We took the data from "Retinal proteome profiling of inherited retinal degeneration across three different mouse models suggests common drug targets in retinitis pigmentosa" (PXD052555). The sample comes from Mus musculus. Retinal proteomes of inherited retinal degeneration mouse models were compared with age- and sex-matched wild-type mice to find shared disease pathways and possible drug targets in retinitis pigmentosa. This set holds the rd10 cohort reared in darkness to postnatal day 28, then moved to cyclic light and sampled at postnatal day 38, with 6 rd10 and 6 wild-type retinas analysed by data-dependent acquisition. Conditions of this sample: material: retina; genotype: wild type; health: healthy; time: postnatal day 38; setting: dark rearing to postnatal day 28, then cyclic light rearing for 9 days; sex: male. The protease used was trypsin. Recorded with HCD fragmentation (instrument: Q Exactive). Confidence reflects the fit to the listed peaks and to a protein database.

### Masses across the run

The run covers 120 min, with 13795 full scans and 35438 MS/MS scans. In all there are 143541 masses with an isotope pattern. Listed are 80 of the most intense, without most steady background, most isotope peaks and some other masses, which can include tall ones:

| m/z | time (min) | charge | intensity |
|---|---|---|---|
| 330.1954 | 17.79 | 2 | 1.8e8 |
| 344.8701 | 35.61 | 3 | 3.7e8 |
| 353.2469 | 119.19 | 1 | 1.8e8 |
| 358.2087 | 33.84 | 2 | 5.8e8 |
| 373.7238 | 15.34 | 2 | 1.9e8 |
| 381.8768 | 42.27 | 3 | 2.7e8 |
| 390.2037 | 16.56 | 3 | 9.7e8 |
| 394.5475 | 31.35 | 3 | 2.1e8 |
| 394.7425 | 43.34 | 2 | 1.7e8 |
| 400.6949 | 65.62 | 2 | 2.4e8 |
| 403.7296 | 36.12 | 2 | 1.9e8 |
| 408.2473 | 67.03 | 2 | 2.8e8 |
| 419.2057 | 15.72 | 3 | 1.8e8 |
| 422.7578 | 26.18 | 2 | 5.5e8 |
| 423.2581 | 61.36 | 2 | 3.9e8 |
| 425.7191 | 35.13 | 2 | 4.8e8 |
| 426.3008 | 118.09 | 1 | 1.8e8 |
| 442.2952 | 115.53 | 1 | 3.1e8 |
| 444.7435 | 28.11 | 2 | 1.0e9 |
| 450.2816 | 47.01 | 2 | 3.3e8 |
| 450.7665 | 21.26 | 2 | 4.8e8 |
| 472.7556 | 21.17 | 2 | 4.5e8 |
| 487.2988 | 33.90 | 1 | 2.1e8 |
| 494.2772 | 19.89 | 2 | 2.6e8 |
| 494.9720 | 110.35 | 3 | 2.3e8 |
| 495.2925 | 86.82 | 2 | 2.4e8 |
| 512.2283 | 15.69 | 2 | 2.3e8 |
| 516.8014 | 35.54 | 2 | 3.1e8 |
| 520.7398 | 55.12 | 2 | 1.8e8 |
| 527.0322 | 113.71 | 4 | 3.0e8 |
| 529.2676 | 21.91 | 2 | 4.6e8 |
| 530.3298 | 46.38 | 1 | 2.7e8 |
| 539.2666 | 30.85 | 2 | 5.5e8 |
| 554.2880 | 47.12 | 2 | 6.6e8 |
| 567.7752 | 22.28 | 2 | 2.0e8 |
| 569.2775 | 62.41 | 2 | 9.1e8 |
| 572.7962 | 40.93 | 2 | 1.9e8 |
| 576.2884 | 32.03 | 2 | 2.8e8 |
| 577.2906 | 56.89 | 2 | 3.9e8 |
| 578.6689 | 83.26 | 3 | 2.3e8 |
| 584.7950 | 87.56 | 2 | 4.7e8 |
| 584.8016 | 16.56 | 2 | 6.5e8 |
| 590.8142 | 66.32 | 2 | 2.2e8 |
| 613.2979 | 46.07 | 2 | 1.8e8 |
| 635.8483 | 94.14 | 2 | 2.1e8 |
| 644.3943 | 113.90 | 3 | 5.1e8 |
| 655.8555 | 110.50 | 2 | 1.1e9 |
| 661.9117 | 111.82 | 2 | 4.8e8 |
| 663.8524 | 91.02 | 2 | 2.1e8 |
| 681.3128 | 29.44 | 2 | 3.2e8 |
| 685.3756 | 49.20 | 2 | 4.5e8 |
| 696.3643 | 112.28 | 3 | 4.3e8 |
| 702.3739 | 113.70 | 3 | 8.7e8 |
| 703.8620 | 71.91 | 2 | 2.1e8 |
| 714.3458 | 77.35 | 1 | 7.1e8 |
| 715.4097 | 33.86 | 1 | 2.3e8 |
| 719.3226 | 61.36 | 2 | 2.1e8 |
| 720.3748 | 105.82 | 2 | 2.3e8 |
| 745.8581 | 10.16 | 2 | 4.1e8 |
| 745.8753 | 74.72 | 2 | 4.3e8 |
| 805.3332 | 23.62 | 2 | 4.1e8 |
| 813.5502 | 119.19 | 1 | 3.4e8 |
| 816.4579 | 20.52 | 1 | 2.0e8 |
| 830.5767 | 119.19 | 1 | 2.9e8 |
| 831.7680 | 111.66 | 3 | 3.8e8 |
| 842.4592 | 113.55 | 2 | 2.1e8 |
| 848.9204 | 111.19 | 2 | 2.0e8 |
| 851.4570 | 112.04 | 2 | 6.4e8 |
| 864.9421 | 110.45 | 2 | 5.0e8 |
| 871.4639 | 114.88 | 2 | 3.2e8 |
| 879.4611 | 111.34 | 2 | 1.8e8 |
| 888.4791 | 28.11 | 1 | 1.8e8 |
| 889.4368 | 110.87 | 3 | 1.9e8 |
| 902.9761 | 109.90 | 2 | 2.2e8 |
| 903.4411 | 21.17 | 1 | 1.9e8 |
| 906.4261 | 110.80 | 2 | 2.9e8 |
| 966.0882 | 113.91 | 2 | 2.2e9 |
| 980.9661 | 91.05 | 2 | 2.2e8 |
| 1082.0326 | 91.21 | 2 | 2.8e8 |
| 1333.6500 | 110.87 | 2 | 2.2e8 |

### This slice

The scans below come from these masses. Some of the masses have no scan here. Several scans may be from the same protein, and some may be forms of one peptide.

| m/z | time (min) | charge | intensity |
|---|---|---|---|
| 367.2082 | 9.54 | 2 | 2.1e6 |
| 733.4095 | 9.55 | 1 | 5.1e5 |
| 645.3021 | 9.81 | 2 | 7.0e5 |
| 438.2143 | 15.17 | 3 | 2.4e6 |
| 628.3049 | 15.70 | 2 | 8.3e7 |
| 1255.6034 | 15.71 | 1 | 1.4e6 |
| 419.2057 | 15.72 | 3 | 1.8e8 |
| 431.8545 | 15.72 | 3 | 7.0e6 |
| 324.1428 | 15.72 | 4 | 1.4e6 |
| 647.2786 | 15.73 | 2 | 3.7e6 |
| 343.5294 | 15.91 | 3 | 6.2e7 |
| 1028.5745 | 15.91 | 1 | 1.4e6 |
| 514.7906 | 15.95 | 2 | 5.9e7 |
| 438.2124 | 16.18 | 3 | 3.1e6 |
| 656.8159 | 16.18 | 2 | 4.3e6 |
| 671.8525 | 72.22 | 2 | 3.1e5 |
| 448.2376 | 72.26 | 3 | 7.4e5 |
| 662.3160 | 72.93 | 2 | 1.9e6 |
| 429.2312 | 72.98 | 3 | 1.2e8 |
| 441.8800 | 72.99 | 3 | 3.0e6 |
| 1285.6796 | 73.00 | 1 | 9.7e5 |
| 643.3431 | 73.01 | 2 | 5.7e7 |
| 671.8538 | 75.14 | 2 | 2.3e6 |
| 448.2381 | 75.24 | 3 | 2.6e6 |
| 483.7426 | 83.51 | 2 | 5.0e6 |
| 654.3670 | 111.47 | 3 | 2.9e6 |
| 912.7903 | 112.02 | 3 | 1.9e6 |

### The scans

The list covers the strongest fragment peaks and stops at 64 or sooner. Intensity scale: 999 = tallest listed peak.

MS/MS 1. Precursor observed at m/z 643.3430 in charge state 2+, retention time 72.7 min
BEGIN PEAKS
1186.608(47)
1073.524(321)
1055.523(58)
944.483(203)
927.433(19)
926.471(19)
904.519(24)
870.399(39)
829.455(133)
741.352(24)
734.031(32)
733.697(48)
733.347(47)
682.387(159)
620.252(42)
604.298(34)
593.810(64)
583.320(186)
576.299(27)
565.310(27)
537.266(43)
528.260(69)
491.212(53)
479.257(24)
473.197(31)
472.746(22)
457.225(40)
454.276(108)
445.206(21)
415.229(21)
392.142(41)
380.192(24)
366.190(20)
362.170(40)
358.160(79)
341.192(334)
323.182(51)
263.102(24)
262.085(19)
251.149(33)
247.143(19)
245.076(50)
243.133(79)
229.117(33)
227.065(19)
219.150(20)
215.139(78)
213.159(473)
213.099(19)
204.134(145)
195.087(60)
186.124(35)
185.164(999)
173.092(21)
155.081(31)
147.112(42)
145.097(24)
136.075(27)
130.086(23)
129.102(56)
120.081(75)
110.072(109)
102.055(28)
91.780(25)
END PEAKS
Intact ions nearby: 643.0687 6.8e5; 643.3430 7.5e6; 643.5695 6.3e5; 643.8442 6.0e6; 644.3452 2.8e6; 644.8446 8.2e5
Fragment annotation:
102.055,imm(E)
110.072,imm(H)
120.081,imm(F)
129.102,y1-H2O
130.086,y1-NH3
147.112,y1
185.164,a2
186.124,y2-H2O
195.087,internal-HG
204.134,y2
213.159,b2
215.139,internal-LE-CO
219.150,internal-FV-CO
227.065,internal-ED-H2O
229.117,internal-VE
243.133,internal-LE
245.076,internal-ED
247.143,internal-FV
251.149,internal-IH
263.102,internal-DF
323.182,y3-H2O
341.192,y3
358.160,internal-LED
362.170,internal-DFV
380.192,internal-EIH
392.142,internal-EDF
415.229,y7²⁺
454.276,y4
457.225,b4
472.746,y8²⁺
479.257,internal-VEIH
491.212,internal-EDFV
528.260,y9-H2O²⁺
537.266,y9²⁺
565.310,y5-H2O
576.299,a5
583.320,y5
593.810,y10²⁺
604.298,b5
682.387,y6
829.455,y7
926.471,y8-H2O
944.483,y8
1055.523,y9-H2O
1073.524,y9
1186.608,y10
Ranking:
- VLEDFVEIHGK (0.99)

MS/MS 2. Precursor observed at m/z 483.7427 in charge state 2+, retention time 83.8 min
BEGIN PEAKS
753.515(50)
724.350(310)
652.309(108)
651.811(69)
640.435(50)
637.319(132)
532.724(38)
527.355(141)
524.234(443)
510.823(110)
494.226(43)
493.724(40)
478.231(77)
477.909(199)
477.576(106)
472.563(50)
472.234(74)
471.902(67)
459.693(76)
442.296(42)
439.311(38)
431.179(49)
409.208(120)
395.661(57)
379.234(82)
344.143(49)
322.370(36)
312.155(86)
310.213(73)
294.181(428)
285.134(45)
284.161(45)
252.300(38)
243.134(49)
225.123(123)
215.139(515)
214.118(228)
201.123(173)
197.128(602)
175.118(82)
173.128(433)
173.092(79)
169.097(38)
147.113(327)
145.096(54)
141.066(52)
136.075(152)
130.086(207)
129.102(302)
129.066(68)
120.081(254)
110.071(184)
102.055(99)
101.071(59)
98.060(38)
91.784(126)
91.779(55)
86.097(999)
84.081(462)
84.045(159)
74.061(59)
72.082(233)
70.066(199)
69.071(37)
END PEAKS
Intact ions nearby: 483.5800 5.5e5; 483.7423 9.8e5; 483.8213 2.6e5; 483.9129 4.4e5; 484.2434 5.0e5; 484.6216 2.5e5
Fragment annotation:
84.045,imm(E-H2O)
84.081,imm(K-NH3)
86.097,imm(L/I)
102.055,a1
120.081,imm(F)
129.102,y1-H2O
130.086,y1-NH3
147.113,y1
173.128,internal-LS-CO
201.123,internal-LS
215.139,a2
225.123,b2-H2O
243.134,b2
294.181,y2
312.155,b3-H2O
344.143,internal-LDD
409.208,y3
431.179,internal-SLDD
524.234,y4
637.319,y5
724.350,y6
Ranking:
- ELSLDDFK (0.99)

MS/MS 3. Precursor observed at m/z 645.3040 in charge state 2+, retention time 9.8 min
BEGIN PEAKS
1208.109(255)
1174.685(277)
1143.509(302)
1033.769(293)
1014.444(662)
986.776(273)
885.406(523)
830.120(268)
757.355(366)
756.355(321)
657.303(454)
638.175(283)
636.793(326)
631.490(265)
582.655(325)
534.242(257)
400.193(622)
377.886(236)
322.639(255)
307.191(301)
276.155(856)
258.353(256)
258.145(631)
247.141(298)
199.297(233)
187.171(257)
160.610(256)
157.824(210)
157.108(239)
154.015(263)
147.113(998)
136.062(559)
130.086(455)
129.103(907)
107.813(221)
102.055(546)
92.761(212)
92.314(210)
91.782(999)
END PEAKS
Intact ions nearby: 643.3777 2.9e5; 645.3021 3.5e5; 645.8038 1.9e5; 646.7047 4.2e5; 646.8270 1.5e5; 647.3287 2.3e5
Fragment annotation:
102.055,imm(E)
129.103,y1-H2O
130.086,y1-NH3
147.113,y1
258.145,y2-H2O
276.155,y2
400.193,b3
534.242,y4
636.793,prec-NH3²⁺
657.303,b5
756.355,b6
885.406,b7
1014.444,b8
1143.509,b9
Ranking:
- RQDQEVEEEK (0.99)

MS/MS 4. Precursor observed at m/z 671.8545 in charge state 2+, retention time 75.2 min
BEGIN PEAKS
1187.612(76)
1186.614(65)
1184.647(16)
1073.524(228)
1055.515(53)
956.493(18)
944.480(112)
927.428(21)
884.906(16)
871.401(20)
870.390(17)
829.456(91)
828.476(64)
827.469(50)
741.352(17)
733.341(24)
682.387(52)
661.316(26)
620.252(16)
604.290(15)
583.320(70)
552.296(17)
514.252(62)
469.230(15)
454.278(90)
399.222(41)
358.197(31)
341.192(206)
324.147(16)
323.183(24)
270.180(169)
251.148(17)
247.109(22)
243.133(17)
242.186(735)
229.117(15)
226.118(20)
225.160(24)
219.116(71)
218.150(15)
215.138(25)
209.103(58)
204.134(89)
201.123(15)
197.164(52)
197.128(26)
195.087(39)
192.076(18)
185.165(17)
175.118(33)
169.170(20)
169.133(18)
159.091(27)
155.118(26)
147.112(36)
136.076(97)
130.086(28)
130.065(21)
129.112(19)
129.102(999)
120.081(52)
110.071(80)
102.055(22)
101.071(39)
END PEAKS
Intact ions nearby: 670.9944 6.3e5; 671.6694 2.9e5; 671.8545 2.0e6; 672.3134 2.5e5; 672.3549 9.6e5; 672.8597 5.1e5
Compared with scan 1, the neutral mass is about 57.02 Da heavier. Recurring here: scan 1's y3, y4, y5, y6, y7, y8, y9 and y10. Moved by the same mass: that scan's b2 to 270.180, b4 to 514.252, b5 to 661.316.
Fragment annotation:
102.055,imm(E)
110.071,imm(H)
120.081,imm(F)
129.102,a1
130.086,y1-NH3
147.112,y1
195.087,internal-HG
201.123,internal-VE-CO
204.134,y2
215.138,internal-LE-CO
229.117,internal-VE
242.186,a2
243.133,internal-LE
251.148,internal-IH
270.180,b2
323.183,y3-H2O
341.192,y3
399.222,b3
454.278,y4
514.252,b4
583.320,y5
661.316,b5
682.387,y6
829.456,y7
944.480,y8
1055.515,y9-H2O
1073.524,y9
1186.614,y10
1187.612,y10 13C
Ranking:
- (+57.02)-VLEDFVEIHGK (0.85)

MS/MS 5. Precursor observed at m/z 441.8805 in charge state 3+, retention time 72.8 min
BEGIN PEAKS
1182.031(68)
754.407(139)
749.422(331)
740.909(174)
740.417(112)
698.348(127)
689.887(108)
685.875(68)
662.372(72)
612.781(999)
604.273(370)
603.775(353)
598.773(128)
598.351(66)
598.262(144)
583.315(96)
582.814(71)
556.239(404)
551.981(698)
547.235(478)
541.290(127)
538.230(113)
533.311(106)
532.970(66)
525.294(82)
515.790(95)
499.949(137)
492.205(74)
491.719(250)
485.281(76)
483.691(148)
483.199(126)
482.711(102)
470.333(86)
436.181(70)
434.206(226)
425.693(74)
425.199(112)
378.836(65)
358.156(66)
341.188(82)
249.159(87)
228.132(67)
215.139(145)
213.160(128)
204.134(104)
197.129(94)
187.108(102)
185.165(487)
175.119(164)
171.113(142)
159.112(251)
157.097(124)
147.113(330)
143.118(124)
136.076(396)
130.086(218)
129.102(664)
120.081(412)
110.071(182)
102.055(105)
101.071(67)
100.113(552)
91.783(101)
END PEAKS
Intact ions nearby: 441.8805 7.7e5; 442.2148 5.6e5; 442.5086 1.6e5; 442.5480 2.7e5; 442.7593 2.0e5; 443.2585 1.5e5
Relative to scan 1, the neutral mass is about 37.95 Da heavier. The peaks in common include that scan's b2, y1 and y2. Shifted by that mass, divided by the ion's charge: that scan's y7²⁺ to 434.206, y8²⁺ to 491.719, y9²⁺ to 556.239, y10²⁺ to 612.781.
Fragment annotation:
102.055,imm(E)
110.071,imm(H)
120.081,imm(F)
129.102,y1-H2O
130.086,y1-NH3
147.113,y1
185.165,a2
187.108,y2-NH3
204.134,y2
213.160,b2
425.199,y7-H2O²⁺
425.693,y7-NH3²⁺
434.206,y7²⁺
482.711,y8-H2O²⁺
491.719,y8²⁺
547.235,y9-H2O²⁺
556.239,y9²⁺
603.775,y10-H2O²⁺
604.273,y10-NH3²⁺
612.781,y10²⁺
Ranking:
- VLEDFVEIHGK, carrying a calcium ion in place of two protons (+37.947 Da) at an undetermined site (0.90)

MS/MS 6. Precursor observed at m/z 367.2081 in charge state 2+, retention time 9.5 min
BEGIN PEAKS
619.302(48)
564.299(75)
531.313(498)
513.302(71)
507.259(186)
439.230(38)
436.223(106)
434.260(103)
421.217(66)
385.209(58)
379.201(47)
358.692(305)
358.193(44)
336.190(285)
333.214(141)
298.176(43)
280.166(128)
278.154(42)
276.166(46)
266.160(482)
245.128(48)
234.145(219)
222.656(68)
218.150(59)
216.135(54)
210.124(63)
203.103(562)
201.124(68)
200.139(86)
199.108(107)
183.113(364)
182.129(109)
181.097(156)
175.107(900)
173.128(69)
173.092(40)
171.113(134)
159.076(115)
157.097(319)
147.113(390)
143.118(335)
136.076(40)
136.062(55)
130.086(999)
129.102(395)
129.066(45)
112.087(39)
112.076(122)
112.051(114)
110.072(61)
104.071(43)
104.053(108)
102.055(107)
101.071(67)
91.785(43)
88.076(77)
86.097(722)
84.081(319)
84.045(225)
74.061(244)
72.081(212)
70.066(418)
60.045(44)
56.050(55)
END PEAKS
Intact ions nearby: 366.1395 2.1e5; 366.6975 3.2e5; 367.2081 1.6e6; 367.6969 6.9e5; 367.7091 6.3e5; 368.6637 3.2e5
Fragment annotation:
60.045,imm(S)
70.066,imm(P)
72.081,imm(V)
74.061,a1
84.081,imm(K-NH3)
129.102,y1-H2O
130.086,y1-NH3
147.113,y1
171.113,internal-TP-CO
173.128,internal-TV-CO
175.107,a2
181.097,internal-TP-H2O
183.113,internal-TV-H2O
199.108,internal-TP
201.124,internal-TV
203.103,b2
216.135,y2-H2O
234.145,y2
266.160,y5²⁺
280.166,internal-PTV-H2O
298.176,internal-PTV
333.214,y3
358.692,prec-NH3²⁺
385.209,internal-PTVS
434.260,y4
513.302,y5-H2O
531.313,y5
Ranking:
- TTPTVSK (0.98)

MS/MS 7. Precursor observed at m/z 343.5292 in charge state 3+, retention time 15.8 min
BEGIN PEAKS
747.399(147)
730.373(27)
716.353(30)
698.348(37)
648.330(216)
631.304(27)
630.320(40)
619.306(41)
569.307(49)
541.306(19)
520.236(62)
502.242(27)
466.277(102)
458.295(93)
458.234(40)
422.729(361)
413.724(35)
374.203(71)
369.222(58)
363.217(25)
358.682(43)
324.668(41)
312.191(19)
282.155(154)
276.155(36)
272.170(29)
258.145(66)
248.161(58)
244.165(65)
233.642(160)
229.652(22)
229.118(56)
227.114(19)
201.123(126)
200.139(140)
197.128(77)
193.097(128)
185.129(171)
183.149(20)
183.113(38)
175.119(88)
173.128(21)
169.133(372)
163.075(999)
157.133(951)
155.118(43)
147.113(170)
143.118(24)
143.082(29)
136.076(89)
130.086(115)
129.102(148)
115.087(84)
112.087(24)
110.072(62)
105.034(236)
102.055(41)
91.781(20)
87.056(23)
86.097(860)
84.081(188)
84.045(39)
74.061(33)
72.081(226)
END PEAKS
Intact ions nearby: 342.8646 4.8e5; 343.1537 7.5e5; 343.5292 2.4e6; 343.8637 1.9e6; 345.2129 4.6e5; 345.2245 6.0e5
Fragment annotation:
72.081,imm(V)
74.061,y1²⁺
84.045,imm(E-H2O)
84.081,imm(K-NH3)
86.097,imm(L/I)
102.055,imm(E)
112.087,imm(R-NH3)
129.102,y1-H2O
130.086,y1-NH3
147.113,y1
157.133,a2
169.133,internal-PV-CO
185.129,b2
197.128,internal-PV
258.145,y2-H2O
276.155,y2
282.155,y7³⁺
324.668,y5²⁺
374.203,y6²⁺
413.724,y7-H2O²⁺
422.729,y7²⁺
569.307,internal-PVSRE
630.320,y5-H2O
631.304,y5-NH3
648.330,y5
698.348,internal-PVSREE
730.373,y6-NH3
747.399,y6
Ranking:
- AIPVSREEK (0.99)

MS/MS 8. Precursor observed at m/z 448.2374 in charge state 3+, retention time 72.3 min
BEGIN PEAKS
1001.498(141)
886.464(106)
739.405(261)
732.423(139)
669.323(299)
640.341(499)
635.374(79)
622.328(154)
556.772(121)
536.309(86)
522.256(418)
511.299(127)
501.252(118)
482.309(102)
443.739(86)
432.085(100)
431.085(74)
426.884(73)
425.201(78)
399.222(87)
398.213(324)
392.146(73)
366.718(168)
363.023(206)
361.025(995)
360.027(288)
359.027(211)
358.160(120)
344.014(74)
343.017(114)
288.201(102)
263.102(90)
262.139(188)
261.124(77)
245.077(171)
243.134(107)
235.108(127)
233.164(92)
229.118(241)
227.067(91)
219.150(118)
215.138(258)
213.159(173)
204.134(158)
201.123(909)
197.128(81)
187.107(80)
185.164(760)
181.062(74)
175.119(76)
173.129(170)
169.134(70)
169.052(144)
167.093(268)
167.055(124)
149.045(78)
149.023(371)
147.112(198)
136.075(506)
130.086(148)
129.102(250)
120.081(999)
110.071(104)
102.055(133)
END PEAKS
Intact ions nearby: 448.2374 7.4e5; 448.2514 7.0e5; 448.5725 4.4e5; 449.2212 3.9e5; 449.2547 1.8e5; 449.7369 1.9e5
Relative to scan 1, the neutral mass is about 57.02 Da heavier. The peaks in common include that scan's b2, y1 and y2. Moved by the same mass: that scan's y3 to 398.213, y4 to 511.299, y5 to 640.341, y6 to 739.405, y7 to 886.464.
Fragment annotation:
102.055,imm(E)
110.071,imm(H)
120.081,imm(F)
129.102,y1-H2O
130.086,y1-NH3
147.112,y1
185.164,a2
187.107,y2-NH3
204.134,y2
213.159,b2
358.160,internal-LED
392.146,internal-EDF
398.213,y3
443.739,y7²⁺
501.252,y8²⁺
511.299,y4
556.772,y9-H2O²⁺
622.328,y10²⁺
640.341,y5
739.405,y6
886.464,y7
1001.498,y8
Ranking:
- VLEDFVEIH(+57.02)GK (0.90)

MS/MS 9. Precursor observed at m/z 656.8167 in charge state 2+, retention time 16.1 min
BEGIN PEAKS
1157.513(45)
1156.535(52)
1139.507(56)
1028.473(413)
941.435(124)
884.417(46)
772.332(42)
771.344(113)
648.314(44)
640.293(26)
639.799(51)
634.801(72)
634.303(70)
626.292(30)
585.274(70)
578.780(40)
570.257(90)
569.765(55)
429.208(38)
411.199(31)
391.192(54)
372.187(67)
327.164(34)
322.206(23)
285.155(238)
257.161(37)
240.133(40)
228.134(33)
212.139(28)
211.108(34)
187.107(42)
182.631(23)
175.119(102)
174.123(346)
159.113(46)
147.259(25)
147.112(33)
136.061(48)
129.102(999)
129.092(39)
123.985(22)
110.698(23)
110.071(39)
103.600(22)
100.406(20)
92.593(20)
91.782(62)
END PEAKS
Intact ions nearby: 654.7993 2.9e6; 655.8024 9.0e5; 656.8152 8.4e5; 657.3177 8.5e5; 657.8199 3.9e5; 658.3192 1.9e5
Fragment annotation:
110.071,imm(H)
129.102,a1
175.119,y1
257.161,a2
285.155,b2
372.187,b3
391.192,y3
411.199,b4-H2O
429.208,b4
569.765,b11²⁺
570.257,y11-NH3²⁺
585.274,y5
640.293,b6-NH3
771.344,y7
884.417,y8
941.435,y9
1028.473,y10
1139.507,y11-NH3
1156.535,y11
Ranking:
- (+57.02)-VQSGLDAGHSER (0.85)

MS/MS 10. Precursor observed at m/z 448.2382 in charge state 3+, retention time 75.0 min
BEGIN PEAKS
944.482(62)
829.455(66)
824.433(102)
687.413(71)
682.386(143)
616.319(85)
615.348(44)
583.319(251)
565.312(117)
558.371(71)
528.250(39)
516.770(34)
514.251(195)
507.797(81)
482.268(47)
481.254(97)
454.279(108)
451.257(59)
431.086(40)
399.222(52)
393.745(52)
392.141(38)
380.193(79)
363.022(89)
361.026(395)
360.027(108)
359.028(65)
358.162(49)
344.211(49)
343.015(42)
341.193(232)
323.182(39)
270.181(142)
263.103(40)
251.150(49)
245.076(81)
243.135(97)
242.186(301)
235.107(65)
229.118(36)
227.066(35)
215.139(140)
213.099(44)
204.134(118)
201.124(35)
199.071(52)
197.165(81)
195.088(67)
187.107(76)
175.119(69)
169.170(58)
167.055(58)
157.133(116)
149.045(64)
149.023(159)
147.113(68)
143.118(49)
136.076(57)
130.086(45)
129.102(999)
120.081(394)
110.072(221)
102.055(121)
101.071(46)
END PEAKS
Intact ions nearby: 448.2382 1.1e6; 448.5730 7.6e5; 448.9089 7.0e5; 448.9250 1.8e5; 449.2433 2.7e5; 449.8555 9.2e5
The same neutral mass as scan 4, at another charge and at about the same time. Shared peaks include that scan's y1, y2, y3, y4, y5, y6, y7 and y8.
Fragment annotation:
102.055,imm(E)
110.072,imm(H)
120.081,imm(F)
129.102,a1
130.086,y1-NH3
147.113,y1
187.107,y2-NH3
195.088,internal-HG
201.124,internal-VE-CO
204.134,y2
215.139,internal-LE-CO
227.066,internal-ED-H2O
229.118,internal-VE
235.107,internal-DF-CO
242.186,a2
243.135,internal-LE
245.076,internal-ED
251.150,internal-IH
263.103,internal-DF
270.181,b2
323.182,y3-H2O
341.193,y3
358.162,internal-LED
380.193,internal-EIH
399.222,b3
454.279,y4
514.251,b4
565.312,y5-H2O
583.319,y5
682.386,y6
829.455,y7
944.482,y8
Ranking:
- (+57.02)-VLEDFVEIHGK (0.75)

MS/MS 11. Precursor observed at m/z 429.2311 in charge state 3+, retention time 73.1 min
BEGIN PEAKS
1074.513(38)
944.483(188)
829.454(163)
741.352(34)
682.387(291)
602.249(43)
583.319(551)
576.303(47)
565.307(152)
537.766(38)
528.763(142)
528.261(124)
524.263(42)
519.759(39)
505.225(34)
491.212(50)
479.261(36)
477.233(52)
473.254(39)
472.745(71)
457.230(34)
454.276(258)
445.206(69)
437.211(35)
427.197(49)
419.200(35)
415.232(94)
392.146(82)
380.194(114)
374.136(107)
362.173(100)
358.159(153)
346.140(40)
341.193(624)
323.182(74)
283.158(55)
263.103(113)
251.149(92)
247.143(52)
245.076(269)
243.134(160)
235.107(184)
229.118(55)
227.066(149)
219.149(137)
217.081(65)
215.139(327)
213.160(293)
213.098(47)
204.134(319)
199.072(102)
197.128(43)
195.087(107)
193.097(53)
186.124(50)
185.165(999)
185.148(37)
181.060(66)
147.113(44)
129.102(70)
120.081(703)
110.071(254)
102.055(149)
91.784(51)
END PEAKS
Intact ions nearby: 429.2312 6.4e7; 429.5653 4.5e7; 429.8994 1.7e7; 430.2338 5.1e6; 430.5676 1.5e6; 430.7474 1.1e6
Same neutral mass as scan 1, in a different charge state and at about the same time. Recurring here: scan 1's y3, y4, y5, y6, y7, y7²⁺, y8 and y8²⁺.
Fragment annotation:
102.055,imm(E)
110.071,imm(H)
120.081,imm(F)
129.102,y1-H2O
147.113,y1
185.165,a2
186.124,y2-H2O
195.087,internal-HG
204.134,y2
213.160,b2
215.139,internal-LE-CO
217.081,internal-ED-CO
219.149,internal-FV-CO
227.066,internal-ED-H2O
229.118,internal-VE
235.107,internal-DF-CO
243.134,internal-LE
245.076,internal-ED
247.143,internal-FV
251.149,internal-IH
263.103,internal-DF
283.158,y5-H2O²⁺
323.182,y3-H2O
341.193,y3
358.159,internal-LED
362.173,internal-DFV
374.136,internal-EDF-H2O
380.194,internal-EIH
392.146,internal-EDF
415.232,y7²⁺
437.211,internal-EIHG
454.276,y4
457.230,b4
472.745,y8²⁺
479.261,internal-VEIH
491.212,internal-EDFV
505.225,internal-LEDF
528.261,y9-H2O²⁺
528.763,y9-H2O²⁺ 13C
565.307,y5-H2O
583.319,y5
682.387,y6
829.454,y7
944.483,y8
Ranking:
- VLEDFVEIHGK (0.99)

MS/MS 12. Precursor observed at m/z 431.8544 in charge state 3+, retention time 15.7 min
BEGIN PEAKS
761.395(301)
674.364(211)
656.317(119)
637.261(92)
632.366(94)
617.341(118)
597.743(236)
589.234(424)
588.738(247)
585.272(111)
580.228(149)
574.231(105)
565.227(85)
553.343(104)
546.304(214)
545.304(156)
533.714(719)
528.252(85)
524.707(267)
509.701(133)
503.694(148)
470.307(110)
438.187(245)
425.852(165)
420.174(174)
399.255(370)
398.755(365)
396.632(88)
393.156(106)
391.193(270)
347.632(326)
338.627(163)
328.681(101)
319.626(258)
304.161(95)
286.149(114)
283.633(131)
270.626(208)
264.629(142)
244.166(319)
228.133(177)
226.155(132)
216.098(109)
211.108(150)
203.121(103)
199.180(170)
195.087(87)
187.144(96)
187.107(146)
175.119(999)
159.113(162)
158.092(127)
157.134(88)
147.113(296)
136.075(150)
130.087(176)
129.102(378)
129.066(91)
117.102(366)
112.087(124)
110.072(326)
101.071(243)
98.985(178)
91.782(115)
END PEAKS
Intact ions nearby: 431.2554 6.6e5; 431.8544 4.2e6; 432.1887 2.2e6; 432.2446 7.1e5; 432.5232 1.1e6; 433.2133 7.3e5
Against scan 9, this peptide measures about 19.08 Da lighter. The peaks in common include scan 9's y1, y3 and y5.
Fragment annotation:
101.071,imm(Q)
110.072,imm(H)
112.087,imm(R-NH3)
158.092,y1-NH3
175.119,y1
211.108,b2-NH3
228.133,b2
264.629,y4²⁺
286.149,y2-H2O
304.161,y2
391.193,y3
396.632,y7-NH3²⁺
425.852,prec-H2O³⁺
524.707,y10-H2O²⁺
528.252,y4
533.714,y10²⁺
585.272,y5
588.738,y11-H2O²⁺
589.234,y11-NH3²⁺
597.743,y11²⁺
Ranking:
- VQSGLDAGHSER with a calcium ion in place of two protons (+37.947 Da); the site is not settled (0.90)

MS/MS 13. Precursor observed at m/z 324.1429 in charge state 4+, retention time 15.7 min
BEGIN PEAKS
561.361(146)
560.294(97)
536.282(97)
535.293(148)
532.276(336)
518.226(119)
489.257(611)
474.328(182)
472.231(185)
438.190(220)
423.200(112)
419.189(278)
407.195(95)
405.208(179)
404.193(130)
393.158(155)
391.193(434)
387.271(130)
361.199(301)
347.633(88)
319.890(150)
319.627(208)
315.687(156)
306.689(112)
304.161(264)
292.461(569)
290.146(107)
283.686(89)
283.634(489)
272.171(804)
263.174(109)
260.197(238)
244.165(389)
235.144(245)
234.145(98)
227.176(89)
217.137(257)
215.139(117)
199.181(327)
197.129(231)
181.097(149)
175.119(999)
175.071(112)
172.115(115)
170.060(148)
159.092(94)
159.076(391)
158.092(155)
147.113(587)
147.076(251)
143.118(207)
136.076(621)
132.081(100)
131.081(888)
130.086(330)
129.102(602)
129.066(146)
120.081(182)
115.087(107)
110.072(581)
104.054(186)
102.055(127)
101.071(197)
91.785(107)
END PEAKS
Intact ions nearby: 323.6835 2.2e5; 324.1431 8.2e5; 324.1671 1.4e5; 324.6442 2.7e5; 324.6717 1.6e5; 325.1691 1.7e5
Fragment annotation: -
Ranking: no confident match

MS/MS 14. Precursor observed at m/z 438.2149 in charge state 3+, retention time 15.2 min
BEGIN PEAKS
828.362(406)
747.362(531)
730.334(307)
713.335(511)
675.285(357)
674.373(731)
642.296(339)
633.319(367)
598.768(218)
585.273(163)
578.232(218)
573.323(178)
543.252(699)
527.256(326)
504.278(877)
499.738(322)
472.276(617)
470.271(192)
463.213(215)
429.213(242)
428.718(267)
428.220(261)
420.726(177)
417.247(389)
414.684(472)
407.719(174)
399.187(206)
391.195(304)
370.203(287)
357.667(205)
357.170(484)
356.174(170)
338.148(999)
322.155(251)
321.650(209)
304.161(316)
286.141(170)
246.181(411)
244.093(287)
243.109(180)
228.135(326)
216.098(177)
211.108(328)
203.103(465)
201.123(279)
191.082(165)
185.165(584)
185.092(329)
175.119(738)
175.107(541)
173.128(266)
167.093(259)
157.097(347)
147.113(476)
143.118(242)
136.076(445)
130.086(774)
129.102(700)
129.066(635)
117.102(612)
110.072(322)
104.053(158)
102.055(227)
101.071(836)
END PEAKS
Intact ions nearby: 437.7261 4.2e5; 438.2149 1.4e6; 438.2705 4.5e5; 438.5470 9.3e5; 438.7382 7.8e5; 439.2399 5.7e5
Against scan 12, this peptide measures about 19.08 Da heavier. Shared peaks include scan 12's b2, y1, y2 and y3. Shifted by that mass, divided by the ion's charge: scan 12's y10²⁺ to 543.252.
Fragment annotation:
101.071,imm(Q)
102.055,imm(E)
110.072,imm(H)
175.119,y1
211.108,b2-NH3
228.135,b2
244.093,internal-DAG
286.141,internal-GLD
304.161,y2
321.650,y5²⁺
357.170,y6²⁺
391.195,y3
414.684,y7²⁺
499.738,y9²⁺
543.252,y10²⁺
585.273,y4
598.768,y11-NH3²⁺
642.296,y5
713.335,y6
828.362,y7
Ranking:
- VQSGLDAGH(+57.02)SER (0.90)

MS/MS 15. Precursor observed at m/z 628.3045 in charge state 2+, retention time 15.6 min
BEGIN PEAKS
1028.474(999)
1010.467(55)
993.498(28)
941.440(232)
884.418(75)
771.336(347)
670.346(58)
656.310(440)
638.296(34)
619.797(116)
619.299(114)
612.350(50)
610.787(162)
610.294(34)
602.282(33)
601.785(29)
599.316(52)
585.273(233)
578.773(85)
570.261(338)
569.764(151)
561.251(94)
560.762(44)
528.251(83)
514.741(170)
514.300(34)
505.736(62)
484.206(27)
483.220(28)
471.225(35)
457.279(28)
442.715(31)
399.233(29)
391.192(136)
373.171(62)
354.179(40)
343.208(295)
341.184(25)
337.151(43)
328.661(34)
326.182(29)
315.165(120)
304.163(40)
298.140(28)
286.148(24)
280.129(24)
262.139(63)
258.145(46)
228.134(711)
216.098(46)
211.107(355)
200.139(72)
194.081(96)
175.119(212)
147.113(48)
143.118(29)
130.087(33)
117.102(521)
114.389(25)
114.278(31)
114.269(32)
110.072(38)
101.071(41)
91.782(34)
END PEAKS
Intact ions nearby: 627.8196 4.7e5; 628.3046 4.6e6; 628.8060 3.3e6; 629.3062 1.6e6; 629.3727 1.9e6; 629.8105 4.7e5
Compared with scan 9, this peptide measures about 57.02 Da lighter. The peaks in common include that scan's y1, y3, y5, y7, y8, y9 and y10. Shifted by that mass: that scan's b2 to 228.134, b3 to 315.165.
Fragment annotation:
101.071,imm(Q)
110.072,imm(H)
175.119,y1
200.139,a2
211.107,b2-NH3
216.098,internal-QS
228.134,b2
258.145,internal-SGL
286.148,y2-H2O
298.140,b3-NH3
304.163,y2
315.165,b3
328.661,y6²⁺
354.179,b4-H2O
373.171,internal-SGLD
391.192,y3
442.715,y8²⁺
471.225,y9²⁺
505.736,y10-H2O²⁺
514.741,y10²⁺
528.251,y4
569.764,y11-H2O²⁺
570.261,y11-NH3²⁺
578.773,y11²⁺
585.273,y5
619.299,prec-H2O²⁺
619.797,prec-NH3²⁺
638.296,y6-H2O
656.310,y6
771.336,y7
884.418,y8
941.440,y9
1010.467,y10-H2O
1028.474,y10
Ranking:
- VQSGLDAGHSER (0.99)

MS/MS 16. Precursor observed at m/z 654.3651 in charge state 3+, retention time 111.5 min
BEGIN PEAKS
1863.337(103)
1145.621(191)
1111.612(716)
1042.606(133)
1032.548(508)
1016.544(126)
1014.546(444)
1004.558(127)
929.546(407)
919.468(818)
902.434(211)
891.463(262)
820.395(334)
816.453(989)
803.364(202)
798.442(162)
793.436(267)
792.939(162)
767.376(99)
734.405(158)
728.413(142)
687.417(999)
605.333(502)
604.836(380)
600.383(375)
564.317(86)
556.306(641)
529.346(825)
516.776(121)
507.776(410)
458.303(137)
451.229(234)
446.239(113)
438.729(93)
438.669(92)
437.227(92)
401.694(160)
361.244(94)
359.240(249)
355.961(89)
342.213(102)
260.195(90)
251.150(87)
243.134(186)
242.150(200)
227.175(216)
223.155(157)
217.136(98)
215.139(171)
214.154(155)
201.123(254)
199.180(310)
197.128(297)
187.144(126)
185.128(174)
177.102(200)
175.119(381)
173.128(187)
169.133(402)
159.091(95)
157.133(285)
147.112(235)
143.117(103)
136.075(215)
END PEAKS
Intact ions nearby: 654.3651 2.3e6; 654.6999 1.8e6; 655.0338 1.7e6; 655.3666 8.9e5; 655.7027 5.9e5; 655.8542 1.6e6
Fragment annotation:
136.075,imm(Y)
157.133,internal-IA-CO
173.128,internal-IS-CO
175.119,y1
185.128,internal-IA
199.180,internal-LL-CO
201.123,internal-IS
214.154,a2
215.139,internal-LE-CO
227.175,internal-LL
242.150,b2
243.134,internal-LE
342.213,y3-NH3
359.240,y3
401.694,b7-H2O²⁺
451.229,b8-H2O²⁺
507.776,b9-H2O²⁺
516.776,b9²⁺
529.346,y5
564.317,b10-H2O²⁺
600.383,y6
687.417,y7
798.442,y8-H2O
803.364,b7-NH3
816.453,y8
820.395,b7
891.463,a8
902.434,b8-NH3
919.468,b8
929.546,y9
1004.558,a9
1014.546,b9-H2O
1032.548,b9
1145.621,b10
Ranking:
- QISRDYGVLLESAGIALR (0.99)

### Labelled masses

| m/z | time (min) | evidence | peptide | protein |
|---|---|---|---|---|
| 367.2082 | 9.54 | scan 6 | TTPTVSK | Map4 |
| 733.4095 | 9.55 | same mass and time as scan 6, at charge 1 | TTPTVSK | Map4 |
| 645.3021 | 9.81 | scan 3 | RQDQEVEEEK | Tbcc |
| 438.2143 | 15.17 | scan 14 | VQSGLDAGH(+57.02)SER | Cryaa |
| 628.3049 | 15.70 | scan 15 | VQSGLDAGHSER | Cryaa |
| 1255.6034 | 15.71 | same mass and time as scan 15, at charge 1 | VQSGLDAGHSER | Cryaa |
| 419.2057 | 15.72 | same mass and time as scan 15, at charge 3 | VQSGLDAGHSER | Cryaa |
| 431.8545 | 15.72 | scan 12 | VQSGLDAGHSER and a calcium ion in place of two protons (+37.947 Da), position not fixed by the fragments | Cryaa |
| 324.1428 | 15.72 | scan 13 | not assigned | - |
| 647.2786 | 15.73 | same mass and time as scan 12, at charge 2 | VQSGLDAGHSER and a calcium ion in place of two protons (+37.947 Da), position not fixed by the fragments | Cryaa |
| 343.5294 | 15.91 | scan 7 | AIPVSREEK | Cryaa |
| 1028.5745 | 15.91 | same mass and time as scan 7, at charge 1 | AIPVSREEK | Cryaa |
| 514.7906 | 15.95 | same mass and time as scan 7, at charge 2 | AIPVSREEK | Cryaa |
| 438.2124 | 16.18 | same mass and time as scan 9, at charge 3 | (+57.02)-VQSGLDAGHSER | Cryaa |
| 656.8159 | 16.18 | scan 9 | (+57.02)-VQSGLDAGHSER | Cryaa |
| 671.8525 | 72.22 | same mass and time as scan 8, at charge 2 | VLEDFVEIH(+57.02)GK | Cryaa |
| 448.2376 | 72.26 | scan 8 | VLEDFVEIH(+57.02)GK | Cryaa |
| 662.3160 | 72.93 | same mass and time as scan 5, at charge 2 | VLEDFVEIHGK and a calcium ion in place of two protons (+37.947 Da), position not fixed by the fragments | Cryaa |
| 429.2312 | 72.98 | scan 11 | VLEDFVEIHGK | Cryaa |
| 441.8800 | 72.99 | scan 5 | VLEDFVEIHGK with a calcium ion in place of two protons (+37.947 Da) (unlocalised) | Cryaa |
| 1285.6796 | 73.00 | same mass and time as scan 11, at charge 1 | VLEDFVEIHGK | Cryaa |
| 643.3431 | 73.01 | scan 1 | VLEDFVEIHGK | Cryaa |
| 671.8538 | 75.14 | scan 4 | (+57.02)-VLEDFVEIHGK | Cryaa |
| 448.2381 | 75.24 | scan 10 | (+57.02)-VLEDFVEIHGK (uncertain) | Cryaa, if the peptide is right |
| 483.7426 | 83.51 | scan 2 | ELSLDDFK | Prdx3 |
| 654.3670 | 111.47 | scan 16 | QISRDYGVLLESAGIALR | Prdx3 |
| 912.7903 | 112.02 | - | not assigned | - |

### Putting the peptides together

- Scans 1, 4, 5, 7, 8, 9, 11, 12, 14 and 15: 3 peptides of Alpha-crystallin A chain (Cryaa, P24622). These scans cover residues 112-122 and 169-189 of its 196 residues. Scan 10 may belong here too.
- Scans 2 and 16: 2 peptides of Thioredoxin-dependent peroxide reductase, mitochondrial (Prdx3, P20108). These scans cover residues 85-92 and 168-185 of its 257 residues.